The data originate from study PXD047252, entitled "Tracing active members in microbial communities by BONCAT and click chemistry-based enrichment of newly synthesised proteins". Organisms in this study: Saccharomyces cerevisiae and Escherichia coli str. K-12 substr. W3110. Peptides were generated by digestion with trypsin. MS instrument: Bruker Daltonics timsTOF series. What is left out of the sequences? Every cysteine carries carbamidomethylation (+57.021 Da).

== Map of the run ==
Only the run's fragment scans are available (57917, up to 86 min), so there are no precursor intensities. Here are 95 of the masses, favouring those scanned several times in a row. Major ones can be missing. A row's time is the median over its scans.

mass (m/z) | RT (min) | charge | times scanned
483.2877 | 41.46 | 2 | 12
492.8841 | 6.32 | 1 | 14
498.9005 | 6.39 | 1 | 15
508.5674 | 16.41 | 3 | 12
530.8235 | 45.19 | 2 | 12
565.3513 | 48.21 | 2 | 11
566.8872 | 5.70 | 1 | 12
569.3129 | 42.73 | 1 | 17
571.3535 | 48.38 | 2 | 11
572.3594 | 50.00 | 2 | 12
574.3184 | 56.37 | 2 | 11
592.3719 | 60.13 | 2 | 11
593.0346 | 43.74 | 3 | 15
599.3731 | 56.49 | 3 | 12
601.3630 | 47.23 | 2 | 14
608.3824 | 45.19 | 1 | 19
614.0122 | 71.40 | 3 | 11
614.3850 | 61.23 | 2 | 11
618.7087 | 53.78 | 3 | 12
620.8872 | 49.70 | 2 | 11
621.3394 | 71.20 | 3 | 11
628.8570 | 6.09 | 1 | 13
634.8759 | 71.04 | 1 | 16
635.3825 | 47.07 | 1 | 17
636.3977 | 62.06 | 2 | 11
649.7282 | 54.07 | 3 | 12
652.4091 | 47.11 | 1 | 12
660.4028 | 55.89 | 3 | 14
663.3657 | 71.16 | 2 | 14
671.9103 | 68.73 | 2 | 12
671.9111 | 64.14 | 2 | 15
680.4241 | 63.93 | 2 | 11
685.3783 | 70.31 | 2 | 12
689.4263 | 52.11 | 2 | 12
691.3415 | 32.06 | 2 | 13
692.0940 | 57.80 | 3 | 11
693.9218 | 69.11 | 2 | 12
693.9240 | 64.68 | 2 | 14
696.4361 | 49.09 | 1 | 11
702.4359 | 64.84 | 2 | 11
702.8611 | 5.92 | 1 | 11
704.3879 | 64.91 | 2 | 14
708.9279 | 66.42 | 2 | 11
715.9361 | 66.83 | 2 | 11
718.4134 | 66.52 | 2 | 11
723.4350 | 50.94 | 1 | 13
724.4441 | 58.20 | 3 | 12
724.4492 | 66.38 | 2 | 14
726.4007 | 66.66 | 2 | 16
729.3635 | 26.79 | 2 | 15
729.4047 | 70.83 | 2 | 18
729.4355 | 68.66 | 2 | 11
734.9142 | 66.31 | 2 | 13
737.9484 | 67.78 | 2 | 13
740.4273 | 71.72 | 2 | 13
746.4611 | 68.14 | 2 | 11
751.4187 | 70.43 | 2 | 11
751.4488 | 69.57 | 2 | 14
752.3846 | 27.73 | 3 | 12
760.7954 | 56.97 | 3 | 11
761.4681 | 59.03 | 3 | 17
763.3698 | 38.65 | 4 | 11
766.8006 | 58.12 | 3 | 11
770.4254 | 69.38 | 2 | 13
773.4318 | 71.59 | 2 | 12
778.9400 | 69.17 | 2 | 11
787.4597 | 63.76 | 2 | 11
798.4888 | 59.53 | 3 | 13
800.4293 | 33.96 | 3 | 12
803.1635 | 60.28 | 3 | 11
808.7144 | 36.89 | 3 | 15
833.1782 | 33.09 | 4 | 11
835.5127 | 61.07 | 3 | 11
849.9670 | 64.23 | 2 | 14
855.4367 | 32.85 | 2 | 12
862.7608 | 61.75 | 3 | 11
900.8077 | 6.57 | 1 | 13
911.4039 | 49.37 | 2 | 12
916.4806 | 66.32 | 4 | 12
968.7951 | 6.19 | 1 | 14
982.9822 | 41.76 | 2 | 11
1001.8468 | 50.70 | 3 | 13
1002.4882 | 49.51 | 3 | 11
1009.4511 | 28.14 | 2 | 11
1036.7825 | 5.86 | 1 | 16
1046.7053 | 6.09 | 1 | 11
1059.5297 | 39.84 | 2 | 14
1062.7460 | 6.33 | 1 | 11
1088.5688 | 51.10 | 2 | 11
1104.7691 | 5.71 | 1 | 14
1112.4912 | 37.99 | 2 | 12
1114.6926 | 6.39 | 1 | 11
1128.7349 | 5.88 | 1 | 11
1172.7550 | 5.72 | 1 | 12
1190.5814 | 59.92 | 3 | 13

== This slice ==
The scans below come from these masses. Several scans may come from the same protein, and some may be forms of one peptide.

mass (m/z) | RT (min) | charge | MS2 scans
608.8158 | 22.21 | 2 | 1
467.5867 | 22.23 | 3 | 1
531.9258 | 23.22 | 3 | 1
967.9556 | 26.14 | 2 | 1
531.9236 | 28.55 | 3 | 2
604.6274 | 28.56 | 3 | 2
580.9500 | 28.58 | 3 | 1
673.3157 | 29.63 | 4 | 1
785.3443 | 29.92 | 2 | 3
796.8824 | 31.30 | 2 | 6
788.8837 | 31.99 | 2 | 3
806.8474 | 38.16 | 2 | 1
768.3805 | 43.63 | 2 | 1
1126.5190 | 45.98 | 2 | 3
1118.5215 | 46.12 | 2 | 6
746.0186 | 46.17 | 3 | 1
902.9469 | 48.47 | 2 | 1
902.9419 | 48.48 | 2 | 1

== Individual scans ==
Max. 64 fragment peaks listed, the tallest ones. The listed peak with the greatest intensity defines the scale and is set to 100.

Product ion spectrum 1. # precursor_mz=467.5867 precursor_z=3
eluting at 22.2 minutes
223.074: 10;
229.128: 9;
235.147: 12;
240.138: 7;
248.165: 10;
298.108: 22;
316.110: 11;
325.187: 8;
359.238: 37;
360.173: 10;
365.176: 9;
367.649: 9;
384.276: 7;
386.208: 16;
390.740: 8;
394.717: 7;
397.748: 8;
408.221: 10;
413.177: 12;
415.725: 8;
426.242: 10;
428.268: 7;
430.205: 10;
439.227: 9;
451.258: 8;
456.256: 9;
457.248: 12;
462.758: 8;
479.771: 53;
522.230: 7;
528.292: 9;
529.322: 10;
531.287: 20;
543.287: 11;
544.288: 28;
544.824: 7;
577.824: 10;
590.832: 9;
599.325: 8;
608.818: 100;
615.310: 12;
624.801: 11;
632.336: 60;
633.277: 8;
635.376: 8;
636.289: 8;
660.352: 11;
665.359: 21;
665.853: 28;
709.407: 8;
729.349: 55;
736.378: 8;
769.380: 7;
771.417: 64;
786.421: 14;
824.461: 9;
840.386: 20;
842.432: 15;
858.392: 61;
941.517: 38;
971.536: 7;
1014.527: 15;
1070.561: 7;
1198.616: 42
Fragment assignments: 608.818: y11 2+, 771.417: y7-NH3, 632.336: y6, 479.771: y9 2+, 1198.616: y11-H2O, 941.517: y9-NH3, 359.238: y3, 544.288: y10 2+, 665.359: y12 2+, 531.287: y5, 386.208: y7-NH3 2+, 615.310: y6-NH3, 457.248: y4-NH3, 316.110: internal-EEG, 430.205: internal-RTGD, 229.128: y2-NH3, 456.256: y4-H2O, 451.258: y8 2+, 394.717: y7 2+, 1070.561: y10-NH3
Candidate: ALEEGIRTGDLAR
How sure: 99%
Other contenders: none

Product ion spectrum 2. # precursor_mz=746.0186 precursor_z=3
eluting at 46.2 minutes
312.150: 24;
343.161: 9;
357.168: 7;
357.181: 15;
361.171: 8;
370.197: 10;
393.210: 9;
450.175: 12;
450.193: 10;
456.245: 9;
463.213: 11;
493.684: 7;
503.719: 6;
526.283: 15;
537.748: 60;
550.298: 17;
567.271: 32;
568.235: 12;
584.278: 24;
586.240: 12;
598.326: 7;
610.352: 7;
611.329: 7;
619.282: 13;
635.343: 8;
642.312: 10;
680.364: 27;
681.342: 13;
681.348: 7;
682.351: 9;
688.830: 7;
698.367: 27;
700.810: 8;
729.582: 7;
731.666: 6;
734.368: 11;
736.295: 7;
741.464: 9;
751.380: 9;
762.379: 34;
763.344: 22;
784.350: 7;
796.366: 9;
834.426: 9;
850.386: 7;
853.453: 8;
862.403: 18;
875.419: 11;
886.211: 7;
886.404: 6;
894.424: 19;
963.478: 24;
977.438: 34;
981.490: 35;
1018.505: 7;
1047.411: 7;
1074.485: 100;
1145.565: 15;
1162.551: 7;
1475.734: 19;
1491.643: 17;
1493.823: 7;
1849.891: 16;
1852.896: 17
Fragment assignments: 1074.485: y9, 537.748: y9 2+, 981.490: b9-H2O, 977.438: y8, 567.271: b5-H2O, 680.364: b6-H2O, 698.367: b6, 763.344: y6, 862.403: y7, 619.282: y10 2+, 450.175: y3, 343.161: internal-VNE, 456.245: b4, 1162.551: b10, 681.348: b6-NH3
Candidate: EIVNEIATEYPDVELAHMY
How sure: 90%
Other contenders: none

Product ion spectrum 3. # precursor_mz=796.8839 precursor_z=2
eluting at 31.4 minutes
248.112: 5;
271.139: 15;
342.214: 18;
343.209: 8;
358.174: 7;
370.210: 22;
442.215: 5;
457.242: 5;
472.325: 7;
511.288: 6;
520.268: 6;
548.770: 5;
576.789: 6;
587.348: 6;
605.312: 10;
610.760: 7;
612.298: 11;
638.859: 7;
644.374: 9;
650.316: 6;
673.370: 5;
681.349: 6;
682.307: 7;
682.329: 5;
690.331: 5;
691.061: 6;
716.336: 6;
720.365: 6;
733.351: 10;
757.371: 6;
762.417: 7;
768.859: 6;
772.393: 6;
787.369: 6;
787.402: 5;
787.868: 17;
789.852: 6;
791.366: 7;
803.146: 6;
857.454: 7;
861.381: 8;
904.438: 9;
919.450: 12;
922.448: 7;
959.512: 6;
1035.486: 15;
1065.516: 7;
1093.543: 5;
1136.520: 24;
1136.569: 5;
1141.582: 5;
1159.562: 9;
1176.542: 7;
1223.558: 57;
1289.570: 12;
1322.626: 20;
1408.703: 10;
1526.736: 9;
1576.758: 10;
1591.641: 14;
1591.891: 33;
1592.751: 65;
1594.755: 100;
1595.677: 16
Fragment assignments: 1592.751: prec, 1223.558: y11, 1136.520: y10, 370.210: b5, 1322.626: y12, 342.214: y3-NH3, 271.139: b4, 1035.486: y9, 644.374: y6, 1159.562: y11-CH4SO, 472.325: y4, 587.348: y5, 457.242: b6
Candidate: GAAAVSTDEM(+15.99)GDIIAR
How sure: 90%
Other contenders: none

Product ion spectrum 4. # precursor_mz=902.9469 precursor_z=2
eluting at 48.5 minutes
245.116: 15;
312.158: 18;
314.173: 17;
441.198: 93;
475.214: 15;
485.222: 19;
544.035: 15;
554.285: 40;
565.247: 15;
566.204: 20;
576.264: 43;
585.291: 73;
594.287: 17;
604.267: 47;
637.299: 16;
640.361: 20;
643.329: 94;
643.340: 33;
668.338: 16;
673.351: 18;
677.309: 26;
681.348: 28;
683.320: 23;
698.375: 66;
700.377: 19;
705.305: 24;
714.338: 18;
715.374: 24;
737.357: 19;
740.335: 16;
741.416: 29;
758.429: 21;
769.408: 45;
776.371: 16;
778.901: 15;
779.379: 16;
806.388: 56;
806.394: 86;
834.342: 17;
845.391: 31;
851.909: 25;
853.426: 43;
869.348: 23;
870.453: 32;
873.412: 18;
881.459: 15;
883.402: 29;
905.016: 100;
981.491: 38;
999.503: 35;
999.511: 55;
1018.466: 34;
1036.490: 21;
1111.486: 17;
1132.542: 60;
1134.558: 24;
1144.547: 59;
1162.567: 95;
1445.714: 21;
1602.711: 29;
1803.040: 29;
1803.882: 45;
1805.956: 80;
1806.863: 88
Compared with scan 2, the neutral mass is about 431.15 Da lighter. Shared peaks include that scan's b6 and b10. Moved by the same mass: that scan's y9 to 643.329 (y6 here).
Fragment assignments: 1162.567: b10, 643.329: y6, 441.198: internal-PDVE, 806.394: y7, 585.291: b5, 698.375: b6, 1144.547: b10-H2O, 769.408: b7, 853.426: b8-NH3, 554.285: internal-PDVEL, 981.491: b9-H2O, 999.503: b9, 1018.466: y9-H2O, 870.453: b8, 741.416: a7, 681.348: b6-NH3, 1036.490: y9, 312.158: internal-PDV, 314.173: y3-H2O
Candidate: EIVNEIATEYPDVELA
How sure: 90%
Other contenders: none

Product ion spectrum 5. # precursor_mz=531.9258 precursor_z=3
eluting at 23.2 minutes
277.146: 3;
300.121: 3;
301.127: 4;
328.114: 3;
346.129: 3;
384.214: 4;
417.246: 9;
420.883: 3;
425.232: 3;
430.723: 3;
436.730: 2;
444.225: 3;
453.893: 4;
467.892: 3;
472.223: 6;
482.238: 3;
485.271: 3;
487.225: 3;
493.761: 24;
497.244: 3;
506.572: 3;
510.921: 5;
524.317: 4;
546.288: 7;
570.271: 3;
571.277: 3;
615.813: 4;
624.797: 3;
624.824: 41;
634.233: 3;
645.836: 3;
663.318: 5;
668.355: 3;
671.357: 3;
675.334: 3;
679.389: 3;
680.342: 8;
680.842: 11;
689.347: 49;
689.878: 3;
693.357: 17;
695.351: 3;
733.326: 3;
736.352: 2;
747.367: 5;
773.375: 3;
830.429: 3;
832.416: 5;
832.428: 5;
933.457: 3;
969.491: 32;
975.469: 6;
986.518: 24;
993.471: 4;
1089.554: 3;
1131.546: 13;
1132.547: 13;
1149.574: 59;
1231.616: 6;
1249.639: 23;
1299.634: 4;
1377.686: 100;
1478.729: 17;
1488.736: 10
Fragment assignments: 1377.686: y10, 1149.574: y8, 689.347: y10 2+, 624.824: y9 2+, 969.491: y7-NH3, 986.518: y7, 493.761: y7 2+, 693.357: y5, 1478.729: y11, 1132.547: y8-NH3, 680.842: y10-NH3 2+, 417.246: y3, 680.342: y10-H2O 2+, 546.288: y4, 1231.616: y9-NH3, 832.428: y6-NH3, 301.127: internal-YH, 328.114: b3-H2O, 425.232: y6 2+, 346.129: b3
Candidate: DTEVYHRFEIER
How sure: 99%
Other contenders: none

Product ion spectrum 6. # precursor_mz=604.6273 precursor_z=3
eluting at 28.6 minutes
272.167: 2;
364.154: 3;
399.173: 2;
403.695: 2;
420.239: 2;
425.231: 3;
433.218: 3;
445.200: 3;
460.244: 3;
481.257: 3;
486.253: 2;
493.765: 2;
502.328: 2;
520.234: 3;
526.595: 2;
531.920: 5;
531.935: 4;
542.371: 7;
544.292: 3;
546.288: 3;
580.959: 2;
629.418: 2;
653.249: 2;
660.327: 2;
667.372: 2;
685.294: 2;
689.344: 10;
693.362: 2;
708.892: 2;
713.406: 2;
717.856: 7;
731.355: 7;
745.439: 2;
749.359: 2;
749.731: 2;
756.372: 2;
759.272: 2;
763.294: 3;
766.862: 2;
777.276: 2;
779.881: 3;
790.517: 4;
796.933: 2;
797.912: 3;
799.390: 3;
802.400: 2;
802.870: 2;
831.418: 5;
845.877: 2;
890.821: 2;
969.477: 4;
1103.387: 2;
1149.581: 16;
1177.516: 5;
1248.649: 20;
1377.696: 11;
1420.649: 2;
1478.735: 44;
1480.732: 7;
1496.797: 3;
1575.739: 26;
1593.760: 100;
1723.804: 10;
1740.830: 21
Compared with scan 5, the neutral mass is about 218.10 Da heavier. Recurring here: that scan's y4, y5, y6 2+, y7 2+, y8, y10, y10 2+ and y11.
Fragment assignments: 1593.760: y12, 1478.735: y11, 1575.739: y12-H2O, 1740.830: y13, 1248.649: y9, 1149.581: y8, 1377.696: y10, 689.344: y10 2+, 1723.804: y13-NH3, 731.355: y11-NH3 2+, 969.477: y7-NH3, 425.231: y6 2+, 546.288: y4, 433.218: internal-RFE, 493.765: y7 2+, 693.362: y5
Candidate: AFDTEVYHRFEIER
How sure: 99%
Other contenders: none

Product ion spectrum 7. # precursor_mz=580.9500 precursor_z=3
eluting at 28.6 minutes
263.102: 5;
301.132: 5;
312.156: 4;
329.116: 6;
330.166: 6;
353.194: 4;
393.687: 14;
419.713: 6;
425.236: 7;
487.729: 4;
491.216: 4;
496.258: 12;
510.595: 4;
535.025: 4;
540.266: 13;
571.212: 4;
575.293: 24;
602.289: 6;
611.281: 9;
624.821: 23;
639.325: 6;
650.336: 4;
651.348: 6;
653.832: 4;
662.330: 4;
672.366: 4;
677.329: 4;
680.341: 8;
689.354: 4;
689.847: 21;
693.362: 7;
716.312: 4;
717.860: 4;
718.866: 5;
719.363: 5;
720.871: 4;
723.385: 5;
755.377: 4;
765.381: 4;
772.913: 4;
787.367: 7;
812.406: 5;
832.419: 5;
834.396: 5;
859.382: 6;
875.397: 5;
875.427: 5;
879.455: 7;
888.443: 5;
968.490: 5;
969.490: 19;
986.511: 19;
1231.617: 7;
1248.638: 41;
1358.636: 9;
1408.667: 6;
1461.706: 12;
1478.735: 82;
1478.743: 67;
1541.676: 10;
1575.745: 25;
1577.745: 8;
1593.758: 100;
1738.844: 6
Against scan 6, the neutral mass is about 71.03 Da lighter. Recurring here: that scan's y5, y6 2+, y9, y10 2+, y11 and y12.
Fragment assignments: 1593.758: y12, 1478.735: y11, 1248.638: y9, 1575.745: y12-H2O, 575.293: y8 2+, 624.821: y9 2+, 986.511: y7, 969.490: y7-NH3, 1461.706: y11-NH3, 680.341: y10-H2O 2+, 693.362: y5, 425.236: y6 2+, 1231.617: y9-NH3, 330.166: internal-TEV, 263.102: b2, 832.419: y6-NH3, 968.490: y7-H2O, 312.156: internal-TEV-H2O, 689.354: y10 2+
Candidate: FDTEVYHRFEIER
How sure: 99%
Other contenders: none

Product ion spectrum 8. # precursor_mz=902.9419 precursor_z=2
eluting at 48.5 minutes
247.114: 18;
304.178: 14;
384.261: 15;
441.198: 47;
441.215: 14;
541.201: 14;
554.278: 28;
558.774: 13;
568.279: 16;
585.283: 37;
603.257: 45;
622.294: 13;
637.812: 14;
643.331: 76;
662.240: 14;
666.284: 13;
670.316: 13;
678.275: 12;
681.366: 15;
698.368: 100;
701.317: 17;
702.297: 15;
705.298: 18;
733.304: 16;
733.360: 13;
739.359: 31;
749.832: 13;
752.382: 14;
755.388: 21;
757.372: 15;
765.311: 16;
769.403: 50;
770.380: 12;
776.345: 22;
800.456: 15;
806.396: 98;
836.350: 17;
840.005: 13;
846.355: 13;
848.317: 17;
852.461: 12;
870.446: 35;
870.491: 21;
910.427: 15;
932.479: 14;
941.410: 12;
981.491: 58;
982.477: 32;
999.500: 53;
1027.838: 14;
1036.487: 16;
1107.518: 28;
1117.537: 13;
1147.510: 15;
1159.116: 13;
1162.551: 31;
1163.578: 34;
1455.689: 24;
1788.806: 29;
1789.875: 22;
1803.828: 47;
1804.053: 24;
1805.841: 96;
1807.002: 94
Same precursor as scan 4 and at about the same time. The peaks in common include scan 4's b6, b7, b8, b9, b10, y6, y7 and y9.
Fragment assignments: 698.368: b6, 806.396: y7, 643.331: y6, 981.491: b9-H2O, 999.500: b9, 769.403: b7, 441.198: internal-PDVE, 585.283: b5, 870.446: b8, 982.477: b9-NH3, 1162.551: b10, 1107.518: y10, 554.278: internal-PDVEL, 1455.689: b13-H2O, 1036.487: y9, 752.382: b7-NH3, 852.461: b8-H2O
Candidate: EIVNEIATEYPDVELA
How sure: 90%
Other contenders: none

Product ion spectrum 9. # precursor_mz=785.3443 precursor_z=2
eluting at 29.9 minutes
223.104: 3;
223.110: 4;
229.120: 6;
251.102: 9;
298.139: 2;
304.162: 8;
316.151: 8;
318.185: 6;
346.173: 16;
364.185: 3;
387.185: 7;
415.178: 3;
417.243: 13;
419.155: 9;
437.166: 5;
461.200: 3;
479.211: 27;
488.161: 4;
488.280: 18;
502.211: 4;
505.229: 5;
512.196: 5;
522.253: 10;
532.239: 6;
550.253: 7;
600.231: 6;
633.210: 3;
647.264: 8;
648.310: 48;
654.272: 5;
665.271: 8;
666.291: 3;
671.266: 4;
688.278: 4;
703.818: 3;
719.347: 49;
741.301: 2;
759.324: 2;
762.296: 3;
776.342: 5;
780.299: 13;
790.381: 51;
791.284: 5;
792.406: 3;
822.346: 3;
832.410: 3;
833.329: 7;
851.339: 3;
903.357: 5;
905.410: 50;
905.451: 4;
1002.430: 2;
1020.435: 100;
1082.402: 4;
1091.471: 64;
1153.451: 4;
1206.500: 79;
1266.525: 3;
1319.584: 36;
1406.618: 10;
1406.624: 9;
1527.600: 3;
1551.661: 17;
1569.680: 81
Fragment assignments: 1020.435: y9, 1569.680: prec, 1206.500: y11, 1091.471: y10, 790.381: y7, 905.410: y8, 719.347: y6, 648.310: y5, 1319.584: y12, 479.211: b4, 488.280: y4, 346.173: b3-H2O, 417.243: y3, 780.299: b7, 522.253: a5, 251.102: b2, 1406.624: y13, 665.271: b6, 647.264: b6-H2O, 304.162: y2, 316.151: internal-SLD, 550.253: b5, 833.329: b8-H2O, 387.185: y7-NH3 2+, 532.239: b5-H2O, 776.342: prec-H2O 2+, 502.211: y9-NH3 2+, 223.110: a2, 1082.402: b10, 1153.451: b11, 415.178: internal-LDAD, 851.339: b8, 461.200: b4-H2O, 364.185: b3, 1266.525: b12, 762.296: b7-H2O, 703.818: y13 2+, 1002.430: y9-H2O, 298.139: internal-SLD-H2O
Candidate: YSLDADDAACAIER
How sure: 99%
Other contenders: none

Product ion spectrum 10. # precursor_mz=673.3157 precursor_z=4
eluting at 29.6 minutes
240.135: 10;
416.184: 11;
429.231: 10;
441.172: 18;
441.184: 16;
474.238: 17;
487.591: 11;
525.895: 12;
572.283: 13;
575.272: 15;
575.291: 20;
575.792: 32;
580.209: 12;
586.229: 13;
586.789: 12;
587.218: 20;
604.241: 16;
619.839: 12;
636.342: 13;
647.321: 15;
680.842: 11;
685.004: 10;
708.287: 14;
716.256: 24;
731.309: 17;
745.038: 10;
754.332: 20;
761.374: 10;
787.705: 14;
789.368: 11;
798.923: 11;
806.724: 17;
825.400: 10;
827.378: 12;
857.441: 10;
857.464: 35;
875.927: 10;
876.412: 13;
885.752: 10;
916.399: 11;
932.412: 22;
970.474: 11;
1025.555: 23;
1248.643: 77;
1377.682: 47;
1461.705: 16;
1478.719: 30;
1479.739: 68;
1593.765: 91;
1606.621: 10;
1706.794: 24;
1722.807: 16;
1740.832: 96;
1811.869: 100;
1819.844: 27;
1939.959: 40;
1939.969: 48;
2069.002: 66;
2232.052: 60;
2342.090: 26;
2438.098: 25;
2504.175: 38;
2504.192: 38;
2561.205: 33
Relative to scan 6, the neutral mass is about 878.37 Da heavier. Recurring here: scan 6's y9, y10, y11, y12 and y13.
Fragment assignments: 1811.869: y14, 1740.832: y13, 1593.765: y12, 1248.643: y9, 2069.002: y16, 2232.052: y17, 1939.969: y15, 1377.682: y10, 2504.192: y20, 2561.205: y21, 1478.719: y11, 2342.090: y18-H2O, 932.412: b9-H2O, 575.291: y8 2+, 441.172: b5-H2O, 604.241: b6-H2O, 1722.807: y13-H2O, 1461.705: y11-NH3, 647.321: y15 3+, 970.474: y15 2+, 680.842: y10-NH3 2+
Candidate: EGSGQYEKAFDTEVYHRFEIER
How sure: 99%
Other contenders: none

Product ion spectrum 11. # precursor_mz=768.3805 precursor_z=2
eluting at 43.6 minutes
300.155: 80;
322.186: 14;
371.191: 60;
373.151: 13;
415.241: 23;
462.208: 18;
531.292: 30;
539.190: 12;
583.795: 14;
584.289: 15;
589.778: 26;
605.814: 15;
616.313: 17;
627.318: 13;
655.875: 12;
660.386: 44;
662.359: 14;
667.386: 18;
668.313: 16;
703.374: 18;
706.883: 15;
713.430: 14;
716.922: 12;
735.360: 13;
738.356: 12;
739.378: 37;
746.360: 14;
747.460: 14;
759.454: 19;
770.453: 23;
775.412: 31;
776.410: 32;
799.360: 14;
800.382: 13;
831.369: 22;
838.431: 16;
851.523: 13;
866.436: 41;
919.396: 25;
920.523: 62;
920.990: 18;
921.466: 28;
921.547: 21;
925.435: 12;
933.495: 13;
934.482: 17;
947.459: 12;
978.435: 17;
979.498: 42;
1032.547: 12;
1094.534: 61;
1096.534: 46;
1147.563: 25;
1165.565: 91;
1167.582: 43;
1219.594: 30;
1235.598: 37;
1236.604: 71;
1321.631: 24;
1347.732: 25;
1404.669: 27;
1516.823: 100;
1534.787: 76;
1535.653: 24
Fragment assignments: 1165.565: y10, 300.155: b3, 1236.604: y11, 1094.534: y9, 371.191: b4, 660.386: y5, 979.498: y8, 775.412: y6, 1147.563: y10-H2O
Candidate: ADIAAN(+0.98)GFDILCVR
How sure: 90%
Other contenders: none

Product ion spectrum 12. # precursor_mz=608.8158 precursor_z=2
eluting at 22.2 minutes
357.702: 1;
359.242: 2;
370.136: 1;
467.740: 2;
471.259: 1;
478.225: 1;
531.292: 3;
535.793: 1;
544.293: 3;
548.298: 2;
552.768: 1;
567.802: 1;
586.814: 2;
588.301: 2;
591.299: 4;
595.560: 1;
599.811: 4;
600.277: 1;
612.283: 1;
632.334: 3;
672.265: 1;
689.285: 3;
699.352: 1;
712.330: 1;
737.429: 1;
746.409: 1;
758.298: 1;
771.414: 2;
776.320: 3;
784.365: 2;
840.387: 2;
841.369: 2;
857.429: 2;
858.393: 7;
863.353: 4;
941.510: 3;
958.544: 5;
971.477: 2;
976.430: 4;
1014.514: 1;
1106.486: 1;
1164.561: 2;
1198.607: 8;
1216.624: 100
Against scan 1, this peptide measures about 184.12 Da lighter. Shared peaks include scan 1's y3, y5, y6 and y10 2+.
Fragment assignments: 1216.624: prec, 858.393: b8, 958.544: y9, 599.811: prec-H2O 2+, 544.293: y10 2+, 531.292: y5, 632.334: y6, 941.510: y9-NH3, 359.242: y3, 971.477: b9, 771.414: y7-NH3, 841.369: b8-NH3, 840.387: b8-H2O, 471.259: y9-NH3 2+, 535.793: y10-NH3 2+
Candidate: EEGIRTGDLAR
How sure: 99%
Other contenders: none

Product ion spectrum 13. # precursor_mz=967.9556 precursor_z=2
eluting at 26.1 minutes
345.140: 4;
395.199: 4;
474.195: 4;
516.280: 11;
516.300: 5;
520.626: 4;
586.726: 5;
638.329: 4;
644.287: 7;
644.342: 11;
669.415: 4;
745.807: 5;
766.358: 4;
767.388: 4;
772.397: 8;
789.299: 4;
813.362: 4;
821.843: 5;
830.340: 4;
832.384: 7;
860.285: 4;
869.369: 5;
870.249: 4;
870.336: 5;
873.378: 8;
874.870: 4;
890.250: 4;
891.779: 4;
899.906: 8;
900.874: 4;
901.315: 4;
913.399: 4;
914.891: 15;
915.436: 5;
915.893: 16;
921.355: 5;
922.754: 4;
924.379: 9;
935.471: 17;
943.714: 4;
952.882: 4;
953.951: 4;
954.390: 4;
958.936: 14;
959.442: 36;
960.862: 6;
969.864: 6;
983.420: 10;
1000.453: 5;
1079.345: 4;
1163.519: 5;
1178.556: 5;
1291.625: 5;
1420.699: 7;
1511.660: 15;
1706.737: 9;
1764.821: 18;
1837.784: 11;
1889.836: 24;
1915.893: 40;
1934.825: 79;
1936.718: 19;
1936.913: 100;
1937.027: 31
Fragment assignments: 959.442: prec-NH3 2+, 1764.821: y14, 935.471: y7, 516.280: y4, 644.342: y5, 983.420: b9-NH3, 772.397: y6, 1420.699: y11, 644.287: b6, 1000.453: b9, 1291.625: y10, 1178.556: y9, 1163.519: b10, 345.140: internal-SEQ, 766.358: y12-NH3 2+
Candidate: GISEQELNEYQQNVQR
How sure: 99%
Other contenders: none

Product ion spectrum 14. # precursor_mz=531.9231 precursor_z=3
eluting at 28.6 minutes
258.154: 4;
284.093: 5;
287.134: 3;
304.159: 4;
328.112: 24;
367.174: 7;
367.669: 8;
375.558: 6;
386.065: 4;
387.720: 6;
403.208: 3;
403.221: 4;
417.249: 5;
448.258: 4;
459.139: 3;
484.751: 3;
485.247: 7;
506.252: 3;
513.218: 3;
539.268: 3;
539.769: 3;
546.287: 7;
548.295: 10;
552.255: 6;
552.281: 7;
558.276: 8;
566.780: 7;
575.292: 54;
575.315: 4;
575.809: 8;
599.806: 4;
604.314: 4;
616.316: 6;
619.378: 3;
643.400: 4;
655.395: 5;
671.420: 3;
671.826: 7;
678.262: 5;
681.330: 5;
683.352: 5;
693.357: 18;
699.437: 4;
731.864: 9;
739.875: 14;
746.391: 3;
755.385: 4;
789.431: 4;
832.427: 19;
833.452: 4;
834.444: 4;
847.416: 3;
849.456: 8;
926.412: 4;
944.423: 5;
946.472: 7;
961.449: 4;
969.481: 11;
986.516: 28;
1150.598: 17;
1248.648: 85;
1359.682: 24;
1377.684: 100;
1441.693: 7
The same precursor as scan 5, but 5 min later. The peaks in common include that scan's y3, y4, y5, y7 and y10.
Fragment assignments: 1377.684: y10, 1248.648: y9, 575.292: y8 2+, 986.516: y7, 328.112: b3-H2O, 1359.682: y10-H2O, 832.427: y6-NH3, 693.357: y5, 739.875: y11 2+, 969.481: y7-NH3, 849.456: y6, 546.287: y4, 485.247: y7-NH3 2+, 566.780: y8-NH3 2+, 616.316: y9-NH3 2+, 417.249: y3, 304.159: y2, 287.134: y2-NH3, 484.751: y7-H2O 2+
Candidate: DTEVYHRFEIER
How sure: 99%
Other contenders: none

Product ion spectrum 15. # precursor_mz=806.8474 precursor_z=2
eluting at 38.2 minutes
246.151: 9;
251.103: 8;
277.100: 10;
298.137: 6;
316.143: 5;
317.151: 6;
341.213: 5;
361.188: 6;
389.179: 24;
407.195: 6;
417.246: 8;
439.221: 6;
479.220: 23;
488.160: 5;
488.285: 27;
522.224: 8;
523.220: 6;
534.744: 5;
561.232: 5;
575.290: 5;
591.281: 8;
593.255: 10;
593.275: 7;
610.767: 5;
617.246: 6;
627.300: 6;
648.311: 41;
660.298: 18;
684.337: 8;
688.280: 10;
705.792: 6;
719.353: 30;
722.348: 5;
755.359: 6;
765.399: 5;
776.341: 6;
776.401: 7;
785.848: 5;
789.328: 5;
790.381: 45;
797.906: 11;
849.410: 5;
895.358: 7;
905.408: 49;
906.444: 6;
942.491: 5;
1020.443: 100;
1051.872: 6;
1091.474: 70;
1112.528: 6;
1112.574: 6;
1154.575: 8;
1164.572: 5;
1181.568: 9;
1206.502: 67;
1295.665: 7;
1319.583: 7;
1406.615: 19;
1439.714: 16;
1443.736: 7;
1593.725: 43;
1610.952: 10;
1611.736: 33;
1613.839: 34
Relative to scan 9, the neutral mass is about 43.01 Da heavier. The peaks in common include scan 9's y6, y7, y8, y9, y10, y11, y12 and y13. Moved by the same mass: that scan's b3 to 407.195, b4 to 522.224, b5 to 593.255.
Fragment assignments: 1020.443: y9, 1091.474: y10, 1206.502: y11, 905.408: y8, 790.381: y7, 648.311: y5, 719.353: y6, 488.285: y4, 389.179: b3-H2O, 1406.615: y13, 660.298: y12 2+, 593.255: b5, 417.246: y3, 522.224: b4, 1319.583: y12, 407.195: b3
Candidate: (+43.01)-YSLDADDAACAIER
How sure: 85%
Other contenders: none

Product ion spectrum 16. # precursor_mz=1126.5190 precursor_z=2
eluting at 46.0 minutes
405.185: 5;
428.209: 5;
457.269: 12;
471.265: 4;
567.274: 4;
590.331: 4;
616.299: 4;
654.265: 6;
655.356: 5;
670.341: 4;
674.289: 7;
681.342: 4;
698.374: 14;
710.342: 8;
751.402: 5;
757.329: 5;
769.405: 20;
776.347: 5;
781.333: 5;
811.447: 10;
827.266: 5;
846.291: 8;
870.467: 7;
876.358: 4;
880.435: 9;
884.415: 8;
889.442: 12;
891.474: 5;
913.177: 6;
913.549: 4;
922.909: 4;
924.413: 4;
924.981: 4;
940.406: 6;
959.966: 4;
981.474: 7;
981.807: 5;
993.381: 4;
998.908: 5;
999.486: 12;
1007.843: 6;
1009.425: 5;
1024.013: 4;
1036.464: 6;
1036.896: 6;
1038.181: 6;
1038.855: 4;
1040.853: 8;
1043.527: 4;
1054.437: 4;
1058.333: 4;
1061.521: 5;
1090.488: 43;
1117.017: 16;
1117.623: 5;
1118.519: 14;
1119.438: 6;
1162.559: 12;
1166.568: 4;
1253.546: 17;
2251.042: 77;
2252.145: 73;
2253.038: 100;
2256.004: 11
Relative to scan 2, this peptide measures about 15.99 Da heavier. Shared peaks include that scan's b6 and b10. Moved by the same mass: scan 2's y9 to 1090.488.
Fragment assignments: 1090.488: y9, 769.405: b7, 1253.546: y10, 698.374: b6, 999.486: b9, 1162.559: b10, 981.474: b9-H2O, 870.467: b8, 751.402: b7-H2O, 567.274: b5-H2O, 681.342: b6-NH3
Candidate: EIVNEIATEYPDVELAHM(+15.99)Y
How sure: 90%
Other contenders: none

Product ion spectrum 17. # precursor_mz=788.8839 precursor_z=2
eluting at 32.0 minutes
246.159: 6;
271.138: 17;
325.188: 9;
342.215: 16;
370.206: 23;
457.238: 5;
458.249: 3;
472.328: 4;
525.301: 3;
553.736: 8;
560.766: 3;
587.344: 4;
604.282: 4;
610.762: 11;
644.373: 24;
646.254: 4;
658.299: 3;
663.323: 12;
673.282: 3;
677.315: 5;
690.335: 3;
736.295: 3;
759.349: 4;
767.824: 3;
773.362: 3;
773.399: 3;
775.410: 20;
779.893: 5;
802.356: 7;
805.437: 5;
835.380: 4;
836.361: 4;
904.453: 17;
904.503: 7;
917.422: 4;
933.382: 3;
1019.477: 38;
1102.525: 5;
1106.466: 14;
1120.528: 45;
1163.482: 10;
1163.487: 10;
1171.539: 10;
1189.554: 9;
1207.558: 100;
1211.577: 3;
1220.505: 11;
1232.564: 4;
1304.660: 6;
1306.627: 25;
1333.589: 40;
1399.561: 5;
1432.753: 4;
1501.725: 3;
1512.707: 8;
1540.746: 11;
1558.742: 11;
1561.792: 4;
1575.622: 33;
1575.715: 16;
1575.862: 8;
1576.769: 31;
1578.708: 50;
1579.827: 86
Relative to scan 3, this peptide measures about 16.00 Da lighter. The peaks in common include that scan's b4, b5, b6, y4, y5 and y6. Shifted by that mass: that scan's y9 to 1019.477, y10 to 1120.528, y11 to 1207.558, y12 to 1306.627.
Fragment assignments: 1207.558: y11, 1120.528: y10, 1019.477: y9, 1306.627: y12, 644.373: y6, 370.206: b5, 775.410: y7, 271.138: b4, 904.453: y8, 342.215: y3-NH3, 1189.554: y11-H2O, 802.356: b9, 1102.525: y10-H2O, 457.238: b6, 587.344: y5, 472.328: y4, 604.282: y11 2+, 560.766: y10 2+, 1501.725: y15-H2O
Candidate: GAAAVSTDEMGDIIAR
How sure: 99%
Other contenders: none

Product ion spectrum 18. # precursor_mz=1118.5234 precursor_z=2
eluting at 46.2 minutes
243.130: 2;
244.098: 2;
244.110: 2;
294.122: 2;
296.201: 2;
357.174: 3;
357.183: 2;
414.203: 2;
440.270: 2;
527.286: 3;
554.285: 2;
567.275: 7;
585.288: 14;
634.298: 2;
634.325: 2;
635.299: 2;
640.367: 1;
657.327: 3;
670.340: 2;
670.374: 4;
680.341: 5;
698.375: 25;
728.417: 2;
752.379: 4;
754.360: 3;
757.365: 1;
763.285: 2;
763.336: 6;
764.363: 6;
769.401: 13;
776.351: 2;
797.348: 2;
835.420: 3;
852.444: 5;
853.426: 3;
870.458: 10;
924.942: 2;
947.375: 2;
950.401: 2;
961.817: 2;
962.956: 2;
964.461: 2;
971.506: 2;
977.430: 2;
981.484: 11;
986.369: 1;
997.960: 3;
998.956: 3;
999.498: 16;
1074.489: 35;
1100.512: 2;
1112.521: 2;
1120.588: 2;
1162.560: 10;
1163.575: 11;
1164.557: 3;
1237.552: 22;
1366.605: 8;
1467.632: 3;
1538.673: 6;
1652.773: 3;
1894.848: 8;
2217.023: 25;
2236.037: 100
The same neutral mass as scan 2, at another charge and at about the same time. The peaks in common include that scan's b6, b10, y6, y8 and y9.
Fragment assignments: 2236.037: prec, 1074.489: y9, 698.375: b6, 1237.552: y10, 999.498: b9, 585.288: b5, 769.401: b7, 981.484: b9-H2O, 870.458: b8, 1162.560: b10, 1366.605: y11, 1894.848: y16, 567.275: b5-H2O, 763.336: y6, 1538.673: y13, 852.444: b8-H2O, 752.379: b7-NH3, 670.374: a6, 357.174: internal-NEI, 853.426: b8-NH3, 1467.632: y12, 971.506: a9, 977.430: y8, 634.298: y5, 243.130: b2
Candidate: EIVNEIATEYPDVELAHMY
How sure: 99%
Other contenders: none

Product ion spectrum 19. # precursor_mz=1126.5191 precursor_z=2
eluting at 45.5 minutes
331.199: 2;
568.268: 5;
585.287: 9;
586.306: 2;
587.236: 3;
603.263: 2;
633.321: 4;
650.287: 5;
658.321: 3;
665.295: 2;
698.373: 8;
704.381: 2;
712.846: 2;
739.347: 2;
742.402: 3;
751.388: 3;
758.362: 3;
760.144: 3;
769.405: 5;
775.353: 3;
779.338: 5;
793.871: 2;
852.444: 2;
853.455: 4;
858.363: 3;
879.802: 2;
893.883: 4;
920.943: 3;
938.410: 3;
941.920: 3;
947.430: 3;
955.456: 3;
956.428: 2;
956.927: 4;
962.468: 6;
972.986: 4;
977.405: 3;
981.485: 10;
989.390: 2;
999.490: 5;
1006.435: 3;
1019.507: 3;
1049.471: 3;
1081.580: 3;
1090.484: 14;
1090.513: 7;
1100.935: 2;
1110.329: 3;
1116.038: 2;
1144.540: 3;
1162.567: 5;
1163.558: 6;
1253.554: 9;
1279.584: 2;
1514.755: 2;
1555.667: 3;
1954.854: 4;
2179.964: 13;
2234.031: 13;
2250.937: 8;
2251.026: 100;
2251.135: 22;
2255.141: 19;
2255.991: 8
The same precursor as scan 16 and at about the same time. Shared peaks include scan 16's b6, b7, b9, b10, y9 and y10.
Fragment assignments: 1090.484: y9, 981.485: b9-H2O, 1253.554: y10, 585.287: b5, 698.373: b6, 962.468: b17 2+, 779.338: y6, 1162.567: b10, 650.287: y5, 568.268: b5-NH3, 769.405: b7, 999.490: b9, 1144.540: b10-H2O, 751.388: b7-H2O, 947.430: y16-NH3 2+, 852.444: b8-H2O
Candidate: EIVNEIATEYPDVELAHM(+15.99)Y
How sure: 90%
Other contenders: none

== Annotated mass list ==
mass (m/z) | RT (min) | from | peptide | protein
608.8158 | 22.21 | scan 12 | EEGIRTGDLAR | leuB
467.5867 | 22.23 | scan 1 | ALEEGIRTGDLAR | leuB
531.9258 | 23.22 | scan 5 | DTEVYHRFEIER | leuB
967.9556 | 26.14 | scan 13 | GISEQELNEYQQNVQR | pqqL
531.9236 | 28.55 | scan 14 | DTEVYHRFEIER | leuB
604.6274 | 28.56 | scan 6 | AFDTEVYHRFEIER | leuB
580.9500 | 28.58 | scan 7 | FDTEVYHRFEIER | leuB
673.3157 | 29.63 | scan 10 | EGSGQYEKAFDTEVYHRFEIER | leuB
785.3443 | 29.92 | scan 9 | YSLDADDAACAIER | leuB
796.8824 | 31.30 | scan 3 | GAAAVSTDEM(+15.99)GDIIAR | leuB
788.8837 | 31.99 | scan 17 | GAAAVSTDEMGDIIAR | leuB
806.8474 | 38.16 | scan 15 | (+43.01)-YSLDADDAACAIER | leuB
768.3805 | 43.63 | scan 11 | ADIAAN(+0.98)GFDILCVR | leuB
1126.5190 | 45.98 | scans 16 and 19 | EIVNEIATEYPDVELAHM(+15.99)Y | leuB
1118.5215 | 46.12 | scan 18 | EIVNEIATEYPDVELAHMY | leuB
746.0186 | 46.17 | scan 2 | EIVNEIATEYPDVELAHMY | leuB
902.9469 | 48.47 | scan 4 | EIVNEIATEYPDVELA | leuB
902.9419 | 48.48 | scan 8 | EIVNEIATEYPDVELA | leuB

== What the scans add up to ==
- Scans 1, 2, 3, 4, 5, 6, 7, 8, 9, 10, 11, 12, 14, 15, 16, 17, 18 and 19: 11 peptides of 3-isopropylmalate dehydrogenase (leuB, P30125). These scans cover residues 125-138, 153-174, 207-225, 311-324 and 329-357 of its 363 residues.